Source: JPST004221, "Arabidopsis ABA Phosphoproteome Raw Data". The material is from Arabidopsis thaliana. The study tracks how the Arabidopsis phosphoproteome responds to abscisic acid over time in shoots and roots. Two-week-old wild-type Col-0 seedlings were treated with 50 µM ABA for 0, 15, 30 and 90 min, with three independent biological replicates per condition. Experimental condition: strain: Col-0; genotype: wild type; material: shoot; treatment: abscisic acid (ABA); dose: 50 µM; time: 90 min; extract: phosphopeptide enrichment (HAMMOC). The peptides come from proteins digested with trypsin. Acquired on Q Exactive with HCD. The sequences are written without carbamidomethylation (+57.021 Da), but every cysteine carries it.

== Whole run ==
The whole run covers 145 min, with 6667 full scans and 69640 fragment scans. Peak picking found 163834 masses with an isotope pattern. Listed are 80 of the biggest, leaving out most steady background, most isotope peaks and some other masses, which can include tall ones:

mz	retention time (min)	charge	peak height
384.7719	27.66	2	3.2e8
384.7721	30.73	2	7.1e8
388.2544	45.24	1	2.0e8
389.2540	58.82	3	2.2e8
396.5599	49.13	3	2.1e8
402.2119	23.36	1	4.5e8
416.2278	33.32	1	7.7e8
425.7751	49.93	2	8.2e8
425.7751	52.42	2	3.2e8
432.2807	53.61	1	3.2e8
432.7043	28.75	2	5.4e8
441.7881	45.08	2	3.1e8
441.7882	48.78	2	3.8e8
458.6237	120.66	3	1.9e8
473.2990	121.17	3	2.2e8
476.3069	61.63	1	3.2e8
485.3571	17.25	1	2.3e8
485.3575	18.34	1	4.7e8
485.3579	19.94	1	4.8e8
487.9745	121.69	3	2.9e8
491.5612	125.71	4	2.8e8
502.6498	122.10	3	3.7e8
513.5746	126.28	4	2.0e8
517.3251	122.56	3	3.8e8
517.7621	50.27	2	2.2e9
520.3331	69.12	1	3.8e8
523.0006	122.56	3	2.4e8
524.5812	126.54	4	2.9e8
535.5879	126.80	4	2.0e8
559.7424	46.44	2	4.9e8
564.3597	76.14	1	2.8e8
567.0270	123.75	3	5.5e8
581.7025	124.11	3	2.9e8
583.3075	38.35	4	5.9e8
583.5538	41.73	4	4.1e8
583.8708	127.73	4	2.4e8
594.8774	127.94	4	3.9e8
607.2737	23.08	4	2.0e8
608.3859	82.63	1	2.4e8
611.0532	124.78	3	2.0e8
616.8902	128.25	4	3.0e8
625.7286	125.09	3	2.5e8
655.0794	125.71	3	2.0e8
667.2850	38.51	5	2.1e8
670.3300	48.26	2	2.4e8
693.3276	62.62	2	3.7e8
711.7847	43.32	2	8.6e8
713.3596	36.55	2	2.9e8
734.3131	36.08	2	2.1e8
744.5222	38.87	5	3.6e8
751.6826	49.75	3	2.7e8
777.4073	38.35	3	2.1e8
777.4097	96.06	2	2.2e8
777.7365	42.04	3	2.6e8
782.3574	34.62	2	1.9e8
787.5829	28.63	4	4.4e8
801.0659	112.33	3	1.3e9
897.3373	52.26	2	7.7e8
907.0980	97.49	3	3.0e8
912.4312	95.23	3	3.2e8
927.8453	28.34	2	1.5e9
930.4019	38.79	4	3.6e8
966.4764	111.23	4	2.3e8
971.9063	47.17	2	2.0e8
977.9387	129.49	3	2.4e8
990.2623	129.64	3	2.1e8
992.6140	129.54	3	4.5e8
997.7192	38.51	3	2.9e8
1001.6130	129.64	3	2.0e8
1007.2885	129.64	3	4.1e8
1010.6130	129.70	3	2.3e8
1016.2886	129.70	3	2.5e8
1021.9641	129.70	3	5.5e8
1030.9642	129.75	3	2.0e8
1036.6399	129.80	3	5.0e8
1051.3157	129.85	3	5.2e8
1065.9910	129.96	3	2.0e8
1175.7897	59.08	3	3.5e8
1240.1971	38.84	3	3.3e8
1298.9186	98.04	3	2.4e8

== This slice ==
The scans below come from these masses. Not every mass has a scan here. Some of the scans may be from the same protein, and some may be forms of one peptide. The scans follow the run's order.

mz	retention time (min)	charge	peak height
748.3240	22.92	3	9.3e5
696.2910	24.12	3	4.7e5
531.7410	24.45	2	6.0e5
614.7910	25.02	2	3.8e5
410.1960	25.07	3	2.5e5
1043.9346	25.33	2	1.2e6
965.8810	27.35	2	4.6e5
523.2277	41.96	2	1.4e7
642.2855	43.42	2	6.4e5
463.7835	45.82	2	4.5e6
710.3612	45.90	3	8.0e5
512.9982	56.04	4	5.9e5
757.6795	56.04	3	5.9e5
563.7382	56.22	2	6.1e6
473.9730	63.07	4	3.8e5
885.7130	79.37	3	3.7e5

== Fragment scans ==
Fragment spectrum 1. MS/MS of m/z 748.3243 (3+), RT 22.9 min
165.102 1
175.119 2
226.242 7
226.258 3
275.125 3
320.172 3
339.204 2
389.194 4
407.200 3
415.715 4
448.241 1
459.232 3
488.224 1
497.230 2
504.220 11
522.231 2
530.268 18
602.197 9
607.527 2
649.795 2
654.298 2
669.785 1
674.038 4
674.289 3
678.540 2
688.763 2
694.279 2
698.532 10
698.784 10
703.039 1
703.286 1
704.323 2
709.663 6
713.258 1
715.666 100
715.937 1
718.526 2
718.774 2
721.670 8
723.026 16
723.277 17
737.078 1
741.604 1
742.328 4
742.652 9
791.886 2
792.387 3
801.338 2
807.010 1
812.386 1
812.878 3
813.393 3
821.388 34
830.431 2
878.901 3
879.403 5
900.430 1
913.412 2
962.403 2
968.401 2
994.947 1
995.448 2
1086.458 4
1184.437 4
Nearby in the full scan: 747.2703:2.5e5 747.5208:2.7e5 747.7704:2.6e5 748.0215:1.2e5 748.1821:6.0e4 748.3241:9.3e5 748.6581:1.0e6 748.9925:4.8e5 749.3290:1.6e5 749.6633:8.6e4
Identified fragments: y1 = 175.119; y8 = 830.431; y8^2 = 415.715; y9^2 = 459.232; y11^2 = 530.268; y17^2 = 821.388; y18^2 = 878.901; y19^2 = 962.403; b2 = 320.172; b4 = 602.197; b10 = 1184.437; y8-NH3 = 813.393; y8-NH3^2 = 407.200; y9-NH3 = 900.430; y17-H2O^2 = 812.386; y17-NH3^2 = 812.878; y19-H3PO4^2 = 913.412; y20-H3PO4^2 = 994.947; b3-H3PO4 = 389.194; b4-H3PO4 = 504.220; b10-H3PO4 = 1086.458; prec-H3PO4^3 = 715.666; prec-H2O^3 = 742.328; prec-NH3^3 = 742.652; y18^2 13C = 879.403; y20-H3PO4^2 13C = 995.448
Candidate: RYS[+79.9663]DPAQNGDAASPGSGSNRR
Certainty: 0.90

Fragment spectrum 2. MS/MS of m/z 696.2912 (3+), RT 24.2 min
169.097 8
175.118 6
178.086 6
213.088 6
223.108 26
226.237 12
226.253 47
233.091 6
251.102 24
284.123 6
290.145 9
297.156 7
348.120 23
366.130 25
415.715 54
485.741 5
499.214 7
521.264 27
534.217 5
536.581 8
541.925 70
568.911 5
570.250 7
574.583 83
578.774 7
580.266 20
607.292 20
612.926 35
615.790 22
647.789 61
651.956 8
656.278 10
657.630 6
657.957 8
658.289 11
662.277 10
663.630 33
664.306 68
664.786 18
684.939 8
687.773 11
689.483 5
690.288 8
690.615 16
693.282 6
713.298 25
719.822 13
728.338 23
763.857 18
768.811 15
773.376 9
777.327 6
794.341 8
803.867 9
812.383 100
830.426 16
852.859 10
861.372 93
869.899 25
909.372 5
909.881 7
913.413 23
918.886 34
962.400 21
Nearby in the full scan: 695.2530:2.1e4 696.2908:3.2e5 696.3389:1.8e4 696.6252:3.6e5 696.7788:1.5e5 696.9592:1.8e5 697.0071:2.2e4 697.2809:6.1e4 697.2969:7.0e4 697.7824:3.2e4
Relative to scan 1, the neutral mass is about 156.10 Da lighter. Recurring here: scan 1's y1, y8, y8^2 and y19^2.
Identified fragments: y1 = 175.118; y8 = 830.426; y8^2 = 415.715; y9^2 = 499.214; y11^2 = 570.250; y13^2 = 656.278; y14^2 = 713.298; y15^2 = 777.327; y17^2 = 861.372; y17^3 = 574.583; y18^2 = 918.886; y18^3 = 612.926; y19^2 = 962.400; b2 = 251.102; b3 = 366.130; b5 = 534.217; b6 = 662.277; y10-H3PO4^2 = 485.741; y11-H3PO4^2 = 521.264; y12-H3PO4^2 = 578.774; y13-H3PO4^2 = 607.292; y14-H3PO4^2 = 664.306; y15-H3PO4^2 = 728.338; y15-NH3^2 = 768.811; y16-H3PO4^2 = 763.857; y17-H3PO4^2 = 812.383; y17-NH3^2 = 852.859; y18-H3PO4^2 = 869.899; y18-H2O^2 = 909.881; y19-H3PO4^2 = 913.413; b2-H2O = 233.091; b3-H2O = 348.120; a2 = 223.108; prec-H3PO4^3 = 663.630; prec-H2O^3 = 690.288; prec-NH3^3 = 690.615; PA internal = 169.097; DP internal = 213.088; DPA internal = 284.123; PAQ internal = 297.156
Candidate: YSDPAQNGDAAS[+79.9663]PGSGSNRR
Certainty: 0.99

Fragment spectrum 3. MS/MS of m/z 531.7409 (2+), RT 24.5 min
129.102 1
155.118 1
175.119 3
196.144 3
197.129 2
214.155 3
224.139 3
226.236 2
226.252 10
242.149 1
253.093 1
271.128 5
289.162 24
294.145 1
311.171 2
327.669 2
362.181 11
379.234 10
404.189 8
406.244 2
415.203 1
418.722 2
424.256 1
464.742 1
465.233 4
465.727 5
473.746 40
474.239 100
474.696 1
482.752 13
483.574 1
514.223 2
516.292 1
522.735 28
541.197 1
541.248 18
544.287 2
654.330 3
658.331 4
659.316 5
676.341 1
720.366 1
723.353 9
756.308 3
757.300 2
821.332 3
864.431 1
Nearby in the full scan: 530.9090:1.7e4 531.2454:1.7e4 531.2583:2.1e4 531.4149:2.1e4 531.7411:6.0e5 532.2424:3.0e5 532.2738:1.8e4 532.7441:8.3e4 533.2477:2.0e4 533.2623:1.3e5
Identified fragments: y1 = 175.119; y2 = 289.162; y3 = 404.189; y4 = 541.248; y4^2 = 271.128; y5 = 654.330; y5^2 = 327.669; y6 = 821.332; b2 = 242.149; y6-H3PO4 = 723.353; y6-H3PO4^2 = 362.181; y7-H3PO4^2 = 418.722; b2-H2O = 224.139; b3-H3PO4 = 311.171; b4-H3PO4 = 424.256; b6-H3PO4 = 676.341; b6-H2O = 756.308; a2 = 214.155; prec-H3PO4^2 = 482.752; prec-H2O^2 = 522.735; HD internal = 253.093
Candidate: QLS[+79.9663]IHDNR
Certainty: 0.99

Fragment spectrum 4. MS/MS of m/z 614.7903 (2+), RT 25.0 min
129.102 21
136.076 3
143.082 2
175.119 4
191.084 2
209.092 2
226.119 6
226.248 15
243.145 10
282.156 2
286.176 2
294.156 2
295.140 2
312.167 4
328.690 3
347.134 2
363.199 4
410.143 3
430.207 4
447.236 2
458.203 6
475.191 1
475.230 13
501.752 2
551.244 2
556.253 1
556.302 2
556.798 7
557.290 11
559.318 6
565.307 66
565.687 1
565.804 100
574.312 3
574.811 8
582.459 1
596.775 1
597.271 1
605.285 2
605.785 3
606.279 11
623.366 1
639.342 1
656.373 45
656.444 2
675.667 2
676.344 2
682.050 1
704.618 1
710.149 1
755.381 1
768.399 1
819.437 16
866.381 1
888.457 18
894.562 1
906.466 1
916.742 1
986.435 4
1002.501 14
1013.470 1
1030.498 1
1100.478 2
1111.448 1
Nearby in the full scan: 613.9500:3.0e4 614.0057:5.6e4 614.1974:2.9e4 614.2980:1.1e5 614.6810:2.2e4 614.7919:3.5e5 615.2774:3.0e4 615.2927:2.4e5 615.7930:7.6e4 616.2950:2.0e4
Identified fragments: y1 = 175.119; y3 = 363.199; y5 = 559.318; y6 = 656.373; y6^2 = 328.690; y7 = 819.437; y8 = 986.435; y9 = 1100.478; b2 = 243.145; b3 = 410.143; b7 = 866.381; y6-NH3 = 639.342; y8-H3PO4 = 888.457; y9-H3PO4 = 1002.501; y9-H3PO4^2 = 501.752; b2-NH3 = 226.119; b3-H3PO4 = 312.167; b4-H3PO4 = 475.230; b7-H3PO4 = 768.399; prec-H3PO4^2 = 565.804; prec-H2O^2 = 605.785; prec-NH3^2 = 606.279; imm. Y = 136.076
Candidate: KNS[+79.9663]YPPVSTR
Certainty: 0.99

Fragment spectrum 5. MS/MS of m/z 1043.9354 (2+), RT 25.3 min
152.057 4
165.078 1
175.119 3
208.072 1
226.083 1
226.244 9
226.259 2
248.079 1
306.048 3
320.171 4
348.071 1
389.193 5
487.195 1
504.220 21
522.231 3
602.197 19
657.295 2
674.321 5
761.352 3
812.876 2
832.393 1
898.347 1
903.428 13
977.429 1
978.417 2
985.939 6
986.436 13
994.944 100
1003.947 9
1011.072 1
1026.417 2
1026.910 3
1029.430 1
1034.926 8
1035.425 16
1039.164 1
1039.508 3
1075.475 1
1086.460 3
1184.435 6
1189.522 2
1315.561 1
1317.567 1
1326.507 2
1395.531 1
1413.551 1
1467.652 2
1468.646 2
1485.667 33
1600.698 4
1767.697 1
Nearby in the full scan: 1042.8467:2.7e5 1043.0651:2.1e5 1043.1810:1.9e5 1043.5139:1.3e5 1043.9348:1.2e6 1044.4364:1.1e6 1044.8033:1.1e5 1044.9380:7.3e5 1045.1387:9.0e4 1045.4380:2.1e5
Compared with scan 1, the neutral mass is about 156.09 Da lighter. Recurring here: that scan's b2, b4, b10 and y1. Shifted by that mass: scan 1's y8 to 674.321 (y7 here).
Identified fragments: y1 = 175.119; y7 = 674.321; y8 = 761.352; y9 = 832.393; y10 = 903.428; y12 = 1075.475; y13 = 1189.522; y14 = 1317.567; y16 = 1485.667; y17 = 1600.698; y18 = 1767.697; b2 = 320.171; b4 = 602.197; b7 = 898.347; b10 = 1184.435; b12 = 1326.507; b13 = 1413.551; y7-NH3 = 657.295; y16-H2O = 1467.652; y16-NH3 = 1468.646; b3-H3PO4 = 389.193; b4-H3PO4 = 504.220; b10-H3PO4 = 1086.460; b13-H3PO4 = 1315.561; b13-H2O = 1395.531; prec-H3PO4^2 = 994.944; prec-H2O^2 = 1034.926; prec-NH3^2 = 1035.425
Candidate: RYS[+79.9663]DPAQNGDAASPGSGSNR
Certainty: 0.99

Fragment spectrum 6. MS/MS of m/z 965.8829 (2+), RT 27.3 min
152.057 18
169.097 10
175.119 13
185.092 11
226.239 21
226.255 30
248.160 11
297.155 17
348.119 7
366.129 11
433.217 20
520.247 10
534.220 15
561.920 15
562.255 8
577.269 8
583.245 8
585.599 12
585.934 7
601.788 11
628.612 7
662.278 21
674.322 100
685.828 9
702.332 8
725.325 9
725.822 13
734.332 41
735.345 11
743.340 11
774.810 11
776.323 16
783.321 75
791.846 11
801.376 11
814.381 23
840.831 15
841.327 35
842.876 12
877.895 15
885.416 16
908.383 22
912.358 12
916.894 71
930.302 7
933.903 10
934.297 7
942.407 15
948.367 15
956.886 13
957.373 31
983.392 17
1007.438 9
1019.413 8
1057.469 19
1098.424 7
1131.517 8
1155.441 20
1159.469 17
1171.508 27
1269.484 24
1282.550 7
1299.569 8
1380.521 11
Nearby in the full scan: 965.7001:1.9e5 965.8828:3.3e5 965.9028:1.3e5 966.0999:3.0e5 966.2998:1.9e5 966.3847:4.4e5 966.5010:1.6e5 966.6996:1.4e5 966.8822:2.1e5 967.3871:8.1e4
Against scan 2, the neutral mass is about 156.10 Da lighter. The peaks in common include scan 2's b3, b5, b6 and y1. Moved by the same mass, divided by the ion's charge: scan 2's y8 to 674.322 (y7 here), y17^2 to 783.321 (y16^2 here), y18^2 to 840.831 (y17^2 here).
Identified fragments: y1 = 175.119; y4 = 433.217; y5 = 520.247; y6 = 577.269; y7 = 674.322; y8 = 841.327; y9 = 912.358; y10 = 983.392; y11 = 1098.424; y12 = 1155.441; y13 = 1269.484; y16^2 = 783.321; y17^2 = 840.831; b3 = 366.129; b5 = 534.220; b6 = 662.278; b7 = 776.323; b9 = 948.367; b10 = 1019.413; y8-H3PO4 = 743.340; y9-H3PO4 = 814.381; y10-H3PO4 = 885.416; y12-H3PO4 = 1057.469; y13-H3PO4 = 1171.508; y14-H3PO4 = 1299.569; y14-NH3 = 1380.521; y16-H3PO4^2 = 734.332; y16-NH3^2 = 774.810; y17-H3PO4^2 = 791.846; b3-H2O = 348.119; b12-H3PO4 = 1159.469; prec-H3PO4^2 = 916.894; prec-H2O^2 = 956.886; prec-NH3^2 = 957.373; PA internal = 169.097; PAQ internal = 297.155; PAQNGD internal = 583.245
Candidate: YSDPAQNGDAAS[+79.9663]PGSGSNR
Certainty: 0.99

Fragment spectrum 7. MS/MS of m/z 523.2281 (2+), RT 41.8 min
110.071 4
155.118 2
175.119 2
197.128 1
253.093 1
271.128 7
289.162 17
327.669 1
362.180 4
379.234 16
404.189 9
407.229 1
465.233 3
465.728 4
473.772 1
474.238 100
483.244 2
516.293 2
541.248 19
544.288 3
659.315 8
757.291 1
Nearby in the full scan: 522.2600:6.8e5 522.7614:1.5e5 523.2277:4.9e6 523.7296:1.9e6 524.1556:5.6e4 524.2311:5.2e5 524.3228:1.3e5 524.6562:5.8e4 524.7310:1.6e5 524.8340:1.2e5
Compared with scan 3, this peptide measures about 17.03 Da lighter. Shared peaks include scan 3's y1, y2, y3, y4, y4^2 and y5^2.
Identified fragments: y1 = 175.119; y2 = 289.162; y3 = 404.189; y4 = 541.248; y4^2 = 271.128; y5^2 = 327.669; b6 = 757.291; y6-H3PO4^2 = 362.180; b4-H3PO4 = 407.229; b5-H3PO4 = 544.288; b6-H3PO4 = 659.315; a2 = 197.128; prec-H3PO4^2 = 474.238; HD internal = 253.093; imm. H = 110.071
Candidate: [-17.0265]-QLS[+79.9663]IHDNR
Certainty: 0.99

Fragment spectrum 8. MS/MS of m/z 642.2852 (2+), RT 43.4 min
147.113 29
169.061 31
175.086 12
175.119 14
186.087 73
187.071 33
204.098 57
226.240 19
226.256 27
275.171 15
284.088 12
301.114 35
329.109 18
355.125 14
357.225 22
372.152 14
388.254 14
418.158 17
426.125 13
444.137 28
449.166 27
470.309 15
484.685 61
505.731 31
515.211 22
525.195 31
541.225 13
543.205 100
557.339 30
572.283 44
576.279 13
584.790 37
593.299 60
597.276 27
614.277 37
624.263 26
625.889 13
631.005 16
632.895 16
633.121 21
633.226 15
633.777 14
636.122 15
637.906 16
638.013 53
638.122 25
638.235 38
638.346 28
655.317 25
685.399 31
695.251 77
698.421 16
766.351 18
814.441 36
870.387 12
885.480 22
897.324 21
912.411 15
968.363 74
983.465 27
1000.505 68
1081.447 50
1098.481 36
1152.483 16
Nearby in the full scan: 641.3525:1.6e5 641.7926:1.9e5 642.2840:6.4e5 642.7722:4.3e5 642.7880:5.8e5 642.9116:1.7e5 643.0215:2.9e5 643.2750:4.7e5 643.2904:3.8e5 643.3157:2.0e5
Identified fragments: y1 = 175.119; y5 = 655.317; y7 = 912.411; y9 = 1098.481; b2 = 186.087; b3 = 301.114; b4 = 372.152; y3-H3PO4 = 357.225; y4-H3PO4 = 470.309; y5-H3PO4 = 557.339; y6-H3PO4 = 685.399; y6-NH3 = 766.351; y7-H3PO4 = 814.441; y8-H3PO4 = 885.480; y9-H3PO4 = 1000.505; y9-NH3 = 1081.447; b2-NH3 = 169.061; b3-NH3 = 284.088; b4-NH3 = 355.125; prec-H3PO4^2 = 593.299; prec-NH3^2 = 633.777
Candidate: GQDAEQSLLS[+79.9663]R
Certainty: 0.98

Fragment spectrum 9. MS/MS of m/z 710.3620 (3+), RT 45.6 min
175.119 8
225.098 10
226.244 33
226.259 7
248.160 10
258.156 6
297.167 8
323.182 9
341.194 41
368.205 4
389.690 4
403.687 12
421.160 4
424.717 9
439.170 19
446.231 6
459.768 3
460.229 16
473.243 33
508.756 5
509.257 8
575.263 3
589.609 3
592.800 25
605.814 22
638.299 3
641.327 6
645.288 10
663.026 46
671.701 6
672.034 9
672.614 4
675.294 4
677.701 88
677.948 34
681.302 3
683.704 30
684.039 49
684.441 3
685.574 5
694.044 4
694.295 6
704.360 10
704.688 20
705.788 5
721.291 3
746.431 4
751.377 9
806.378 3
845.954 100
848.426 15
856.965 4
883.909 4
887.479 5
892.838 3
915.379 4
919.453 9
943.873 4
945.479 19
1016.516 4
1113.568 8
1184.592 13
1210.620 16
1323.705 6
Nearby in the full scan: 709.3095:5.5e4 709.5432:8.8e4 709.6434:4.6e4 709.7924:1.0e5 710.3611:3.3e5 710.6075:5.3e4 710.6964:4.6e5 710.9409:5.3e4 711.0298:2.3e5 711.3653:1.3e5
Identified fragments: y1 = 175.119; y7 = 751.377; y8 = 848.426; y8^2 = 424.717; y9 = 945.479; y9^2 = 473.243; y12 = 1210.620; y12^2 = 605.814; y13 = 1323.705; y16^2 = 845.954; b2 = 258.156; b3 = 439.170; b6^2 = 403.687; b7 = 919.453; b7^2 = 460.229; b8^2 = 508.756; b10 = 1184.592; b10^2 = 592.800; b11^2 = 641.327; y17-H3PO4^2 = 887.479; b3-H3PO4 = 341.194; b3-H2O = 421.160; b8-H3PO4^2 = 459.768; prec-H3PO4^3 = 677.701; prec-H2O^3 = 704.360; prec-NH3^3 = 704.688; PNR internal = 368.205
Candidate: RTT[+79.9663]PNRLPPAPPPTGSAYR
Certainty: 0.99

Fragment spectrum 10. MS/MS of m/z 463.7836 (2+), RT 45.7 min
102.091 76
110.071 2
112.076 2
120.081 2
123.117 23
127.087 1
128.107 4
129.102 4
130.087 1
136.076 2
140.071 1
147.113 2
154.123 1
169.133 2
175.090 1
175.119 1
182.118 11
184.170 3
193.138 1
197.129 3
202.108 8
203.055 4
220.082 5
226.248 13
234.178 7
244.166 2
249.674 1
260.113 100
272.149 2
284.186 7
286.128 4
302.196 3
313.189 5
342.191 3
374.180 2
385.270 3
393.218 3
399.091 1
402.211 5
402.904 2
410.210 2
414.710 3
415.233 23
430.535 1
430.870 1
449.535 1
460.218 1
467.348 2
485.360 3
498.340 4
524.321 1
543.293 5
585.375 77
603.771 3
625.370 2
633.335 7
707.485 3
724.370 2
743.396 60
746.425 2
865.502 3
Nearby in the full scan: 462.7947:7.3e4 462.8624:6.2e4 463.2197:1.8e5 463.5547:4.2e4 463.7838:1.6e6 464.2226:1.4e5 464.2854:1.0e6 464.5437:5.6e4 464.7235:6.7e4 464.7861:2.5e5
Identified fragments: no ion series assigned
Candidate: not identified

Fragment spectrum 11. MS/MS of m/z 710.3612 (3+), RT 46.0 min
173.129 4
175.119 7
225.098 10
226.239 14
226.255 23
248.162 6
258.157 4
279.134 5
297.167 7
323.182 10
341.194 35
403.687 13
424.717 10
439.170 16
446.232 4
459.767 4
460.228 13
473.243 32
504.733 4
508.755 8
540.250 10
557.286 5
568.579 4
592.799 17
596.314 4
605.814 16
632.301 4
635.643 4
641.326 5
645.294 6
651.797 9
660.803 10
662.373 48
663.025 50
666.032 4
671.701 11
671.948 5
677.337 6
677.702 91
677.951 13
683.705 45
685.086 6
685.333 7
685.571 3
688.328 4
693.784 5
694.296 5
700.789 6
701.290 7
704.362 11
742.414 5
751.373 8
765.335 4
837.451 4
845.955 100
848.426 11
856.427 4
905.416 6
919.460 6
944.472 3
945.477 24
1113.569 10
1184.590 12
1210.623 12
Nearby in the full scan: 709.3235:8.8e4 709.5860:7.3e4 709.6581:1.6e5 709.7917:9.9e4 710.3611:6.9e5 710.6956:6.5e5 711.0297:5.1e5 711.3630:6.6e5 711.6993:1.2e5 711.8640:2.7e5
Same precursor as scan 9 and at about the same time. The peaks in common include that scan's y7, y8, y8^2, y9, y9^2, y12, y12^2 and y16^2.
Identified fragments: y1 = 175.119; y7 = 751.373; y8 = 848.426; y8^2 = 424.717; y9 = 945.477; y9^2 = 473.243; y12 = 1210.623; y12^2 = 605.814; y16^2 = 845.955; b2 = 258.157; b3 = 439.170; b6^2 = 403.687; b7^2 = 460.228; b8^2 = 508.755; b9^2 = 557.286; b10 = 1184.590; b10^2 = 592.799; b11^2 = 641.326; b3-H3PO4 = 341.194; b8-H3PO4^2 = 459.767; prec-H3PO4^3 = 677.702; prec-H2O^3 = 704.362
Candidate: RTT[+79.9663]PNRLPPAPPPTGSAYR
Certainty: 0.98

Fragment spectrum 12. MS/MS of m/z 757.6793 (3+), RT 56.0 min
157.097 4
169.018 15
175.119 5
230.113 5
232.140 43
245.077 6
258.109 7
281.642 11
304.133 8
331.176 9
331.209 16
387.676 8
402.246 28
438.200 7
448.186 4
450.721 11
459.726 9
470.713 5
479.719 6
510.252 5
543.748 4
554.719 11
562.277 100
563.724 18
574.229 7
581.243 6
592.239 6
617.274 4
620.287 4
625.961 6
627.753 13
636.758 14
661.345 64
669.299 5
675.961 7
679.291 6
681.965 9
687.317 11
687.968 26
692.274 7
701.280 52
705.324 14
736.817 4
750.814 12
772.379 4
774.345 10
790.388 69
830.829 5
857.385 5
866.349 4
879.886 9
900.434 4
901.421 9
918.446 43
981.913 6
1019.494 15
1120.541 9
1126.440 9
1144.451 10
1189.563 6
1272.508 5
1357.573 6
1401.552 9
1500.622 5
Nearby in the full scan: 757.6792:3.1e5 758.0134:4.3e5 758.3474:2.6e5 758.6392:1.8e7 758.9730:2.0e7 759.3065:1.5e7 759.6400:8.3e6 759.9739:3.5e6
Identified fragments: no ion series assigned
Candidate: no peptide assigned

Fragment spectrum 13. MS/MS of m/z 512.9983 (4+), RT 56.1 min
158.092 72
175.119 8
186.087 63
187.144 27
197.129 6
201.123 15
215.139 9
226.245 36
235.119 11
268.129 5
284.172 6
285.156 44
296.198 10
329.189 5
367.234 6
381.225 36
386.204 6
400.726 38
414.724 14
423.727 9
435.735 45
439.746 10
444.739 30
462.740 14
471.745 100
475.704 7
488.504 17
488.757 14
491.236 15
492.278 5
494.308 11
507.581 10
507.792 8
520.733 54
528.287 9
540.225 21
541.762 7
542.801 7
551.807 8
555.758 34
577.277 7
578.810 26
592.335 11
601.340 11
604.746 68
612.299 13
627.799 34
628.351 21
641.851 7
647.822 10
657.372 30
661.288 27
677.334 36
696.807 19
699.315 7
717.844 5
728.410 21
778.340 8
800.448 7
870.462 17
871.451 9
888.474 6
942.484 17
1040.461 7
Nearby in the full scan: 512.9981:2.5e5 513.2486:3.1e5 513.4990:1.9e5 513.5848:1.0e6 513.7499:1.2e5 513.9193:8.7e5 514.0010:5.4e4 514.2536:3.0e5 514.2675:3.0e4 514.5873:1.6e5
Identified fragments: y2 = 284.172; y3 = 381.225; y4 = 494.308; y5 = 657.372; y5^2 = 329.189; y6 = 728.410; b7^2 = 475.704; b8^2 = 540.225; b9^2 = 604.746; b10^2 = 661.288; b11^2 = 696.807; b12^2 = 778.340; b8-H3PO4^2 = 491.236; b9-H3PO4^2 = 555.758; b10-H3PO4^2 = 612.299; b11-H3PO4^2 = 647.822; prec-H3PO4^4 = 488.504; prec-H3PO4^4 13C = 488.757
Candidate: RRHS[+79.9663]FGEEELAYLPHK
Certainty: 0.99

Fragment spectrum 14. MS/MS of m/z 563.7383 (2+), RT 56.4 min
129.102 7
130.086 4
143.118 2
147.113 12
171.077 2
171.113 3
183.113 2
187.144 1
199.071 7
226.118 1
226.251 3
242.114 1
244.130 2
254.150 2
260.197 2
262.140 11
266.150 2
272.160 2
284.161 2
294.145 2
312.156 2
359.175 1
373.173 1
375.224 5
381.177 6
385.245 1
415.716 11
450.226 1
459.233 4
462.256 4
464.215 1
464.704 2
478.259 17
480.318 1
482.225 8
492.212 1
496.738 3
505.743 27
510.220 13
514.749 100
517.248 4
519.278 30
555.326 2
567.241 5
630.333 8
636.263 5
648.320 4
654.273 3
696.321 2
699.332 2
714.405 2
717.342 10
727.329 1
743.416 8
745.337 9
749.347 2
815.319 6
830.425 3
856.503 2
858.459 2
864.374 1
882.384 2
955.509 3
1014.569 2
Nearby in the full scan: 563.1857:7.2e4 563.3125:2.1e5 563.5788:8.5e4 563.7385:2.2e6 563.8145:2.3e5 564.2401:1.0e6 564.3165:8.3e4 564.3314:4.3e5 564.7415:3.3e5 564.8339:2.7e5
Identified fragments: y1 = 147.113; y2 = 262.140; y3 = 375.224; y4 = 462.256; y5 = 519.278; y6 = 648.320; y7 = 815.319; y8^2 = 464.704; b2 = 199.071; b3 = 312.156; y1-H2O = 129.102; y1-NH3 = 130.086; y2-H2O = 244.130; y7-H3PO4 = 717.342; y7-H3PO4^2 = 359.175; y8-H3PO4 = 830.425; y8-H3PO4^2 = 415.716; y9-H3PO4^2 = 459.233; b3-H2O = 294.145; b4-H3PO4 = 381.177; b5-H3PO4 = 510.220; b6-H3PO4 = 567.241; b7-H3PO4 = 654.273; b9-H3PO4 = 882.384; a2 = 171.077; a3 = 284.161; prec-H3PO4^2 = 514.749; GSLD internal = 373.173
Candidate: [-17.0265]-QSLS[+79.9663]EGSLDK
Certainty: 0.99
Likely interfering peptide: LGTLLINNNR/2 at m/z 564.33, with b2 = 171.113; b3 = 272.160; b4 = 385.245; y4 = 517.248; y5 = 630.333; y6 = 743.416; y7 = 856.503; y9 = 1014.569

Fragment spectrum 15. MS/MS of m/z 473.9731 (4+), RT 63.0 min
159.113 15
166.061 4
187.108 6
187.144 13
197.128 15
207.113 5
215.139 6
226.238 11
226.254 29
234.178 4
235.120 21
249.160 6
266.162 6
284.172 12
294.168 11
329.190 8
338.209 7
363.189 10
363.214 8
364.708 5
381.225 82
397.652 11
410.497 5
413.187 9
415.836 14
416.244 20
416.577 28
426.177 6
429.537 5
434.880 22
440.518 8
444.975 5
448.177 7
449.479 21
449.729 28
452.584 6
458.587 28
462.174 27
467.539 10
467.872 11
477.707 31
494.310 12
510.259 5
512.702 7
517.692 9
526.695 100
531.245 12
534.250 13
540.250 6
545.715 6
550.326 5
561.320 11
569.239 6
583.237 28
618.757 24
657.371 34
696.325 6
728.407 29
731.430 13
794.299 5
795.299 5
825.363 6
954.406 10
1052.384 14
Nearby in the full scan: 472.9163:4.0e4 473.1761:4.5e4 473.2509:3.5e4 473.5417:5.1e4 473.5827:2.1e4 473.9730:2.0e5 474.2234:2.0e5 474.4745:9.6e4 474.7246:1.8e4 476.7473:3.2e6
Compared with scan 13, this peptide measures about 156.10 Da lighter. The peaks in common include scan 13's y2, y3, y4, y5, y5^2 and y6. Shifted by that mass, divided by the ion's charge: scan 13's b7^2 to 397.652 (b6^2 here), b8^2 to 462.174 (b7^2 here), b9^2 to 526.695 (b8^2 here), b10^2 to 583.237 (b9^2 here), b11^2 to 618.757 (b10^2 here).
Identified fragments: y2 = 284.172; y3 = 381.225; y4 = 494.310; y5 = 657.371; y5^2 = 329.190; y6 = 728.407; y6^2 = 364.708; b2 = 294.168; b6 = 794.299; b6^2 = 397.652; b7^2 = 462.174; b8 = 1052.384; b8^2 = 526.695; b9^2 = 583.237; b10^2 = 618.757; y2-H2O = 266.162; y3-H2O = 363.214; b3-H3PO4 = 363.189; b4-H3PO4 = 510.259; b6-H3PO4 = 696.325; b7-H3PO4 = 825.363; b7-H3PO4^2 = 413.187; b8-H3PO4 = 954.406; b8-H3PO4^2 = 477.707; b8-H2O^2 = 517.692; b9-H3PO4^2 = 534.250; prec-H3PO4^4 = 449.479; PH internal = 235.120; prec-H3PO4^4 13C = 449.729
Candidate: RHS[+79.9663]FGEEELAYLPHK
Certainty: 0.99

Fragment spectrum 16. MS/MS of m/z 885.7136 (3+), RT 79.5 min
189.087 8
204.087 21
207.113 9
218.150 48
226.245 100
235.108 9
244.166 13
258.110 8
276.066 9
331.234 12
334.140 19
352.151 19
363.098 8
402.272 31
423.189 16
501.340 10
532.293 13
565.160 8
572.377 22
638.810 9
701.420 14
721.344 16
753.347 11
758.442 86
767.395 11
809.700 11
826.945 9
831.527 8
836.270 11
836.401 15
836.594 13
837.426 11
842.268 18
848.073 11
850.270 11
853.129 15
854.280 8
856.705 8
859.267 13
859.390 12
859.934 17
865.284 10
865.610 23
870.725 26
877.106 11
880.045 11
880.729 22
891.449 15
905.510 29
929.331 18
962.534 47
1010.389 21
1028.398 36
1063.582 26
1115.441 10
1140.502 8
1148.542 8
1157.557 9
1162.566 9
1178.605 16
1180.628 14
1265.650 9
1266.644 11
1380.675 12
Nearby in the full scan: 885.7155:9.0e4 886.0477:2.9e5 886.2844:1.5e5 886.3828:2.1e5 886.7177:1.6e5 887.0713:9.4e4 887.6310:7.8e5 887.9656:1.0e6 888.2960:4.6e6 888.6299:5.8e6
Identified fragments: y2 = 218.150; y3 = 331.234; y4 = 402.272; y5 = 501.340; y6 = 572.377; y7 = 701.420; y8 = 758.442; y9 = 905.510; y10 = 962.534; y11 = 1063.582; y11^2 = 532.293; y12 = 1178.605; y13 = 1265.650; y14 = 1380.675; b2 = 189.087; b3 = 352.151; b4 = 423.189; b9 = 929.331; b10 = 1028.398; b11 = 1115.441; b3-H2O = 334.140; b10-H2O = 1010.389; prec-NH3^3 = 880.045; YA-CO internal = 207.113; YA internal = 235.108; GEA internal = 258.110; CD internal = 276.066; CSD internal = 363.098; y13 13C = 1266.644
Candidate: TSYASGCSDVSCDSDTGFGEAVAIAK
Certainty: 0.99

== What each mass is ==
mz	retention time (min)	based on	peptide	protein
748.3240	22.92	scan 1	RYS[+79.9663]DPAQNGDAASPGSGSNRR	DRP2A
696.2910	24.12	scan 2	YSDPAQNGDAAS[+79.9663]PGSGSNRR	DRP2A
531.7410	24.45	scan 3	QLS[+79.9663]IHDNR	DRP2A (or a close relative)
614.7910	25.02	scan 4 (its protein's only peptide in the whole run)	KNS[+79.9663]YPPVSTR	PCRK1 (rests on one peptide)
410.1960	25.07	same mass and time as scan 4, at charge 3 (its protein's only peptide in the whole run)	KNS[+79.9663]YPPVSTR	PCRK1 (rests on one peptide)
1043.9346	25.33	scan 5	RYS[+79.9663]DPAQNGDAASPGSGSNR	DRP2A
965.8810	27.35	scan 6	YSDPAQNGDAAS[+79.9663]PGSGSNR	DRP2A
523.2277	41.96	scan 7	[-17.0265]-QLS[+79.9663]IHDNR	DRP2A (or a close relative)
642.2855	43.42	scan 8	GQDAEQSLLS[+79.9663]R	DRP2A
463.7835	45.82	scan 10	unknown	-
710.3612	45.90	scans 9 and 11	RTT[+79.9663]PNRLPPAPPPTGSAYR	DRP2A
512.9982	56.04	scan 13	RRHS[+79.9663]FGEEELAYLPHK	KIN7L
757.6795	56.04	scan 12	unknown	-
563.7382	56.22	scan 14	[-17.0265]-QSLS[+79.9663]EGSLDK	DRP2A (or a close relative)
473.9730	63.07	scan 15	RHS[+79.9663]FGEEELAYLPHK	KIN7L
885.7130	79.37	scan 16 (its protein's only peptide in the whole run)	TSYASGCSDVSCDSDTGFGEAVAIAK	BXL6 (rests on one peptide)

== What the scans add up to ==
- Scans 1, 2, 3, 5, 6, 7, 8, 9, 11 and 14: 8 peptides of Dynamin-2A (DRP2A, Q9SE83). These scans cover residues 520-530, 709-718, 814-821 and 875-913 of its 914 residues. 2 of the peptides could also come from a close relative.
- Scans 13 and 15: 2 peptides of Kinesin-like protein KIN-7L, chloroplastic (KIN7L, F4K3X8). These scans cover residues 486-501 of its 977 residues.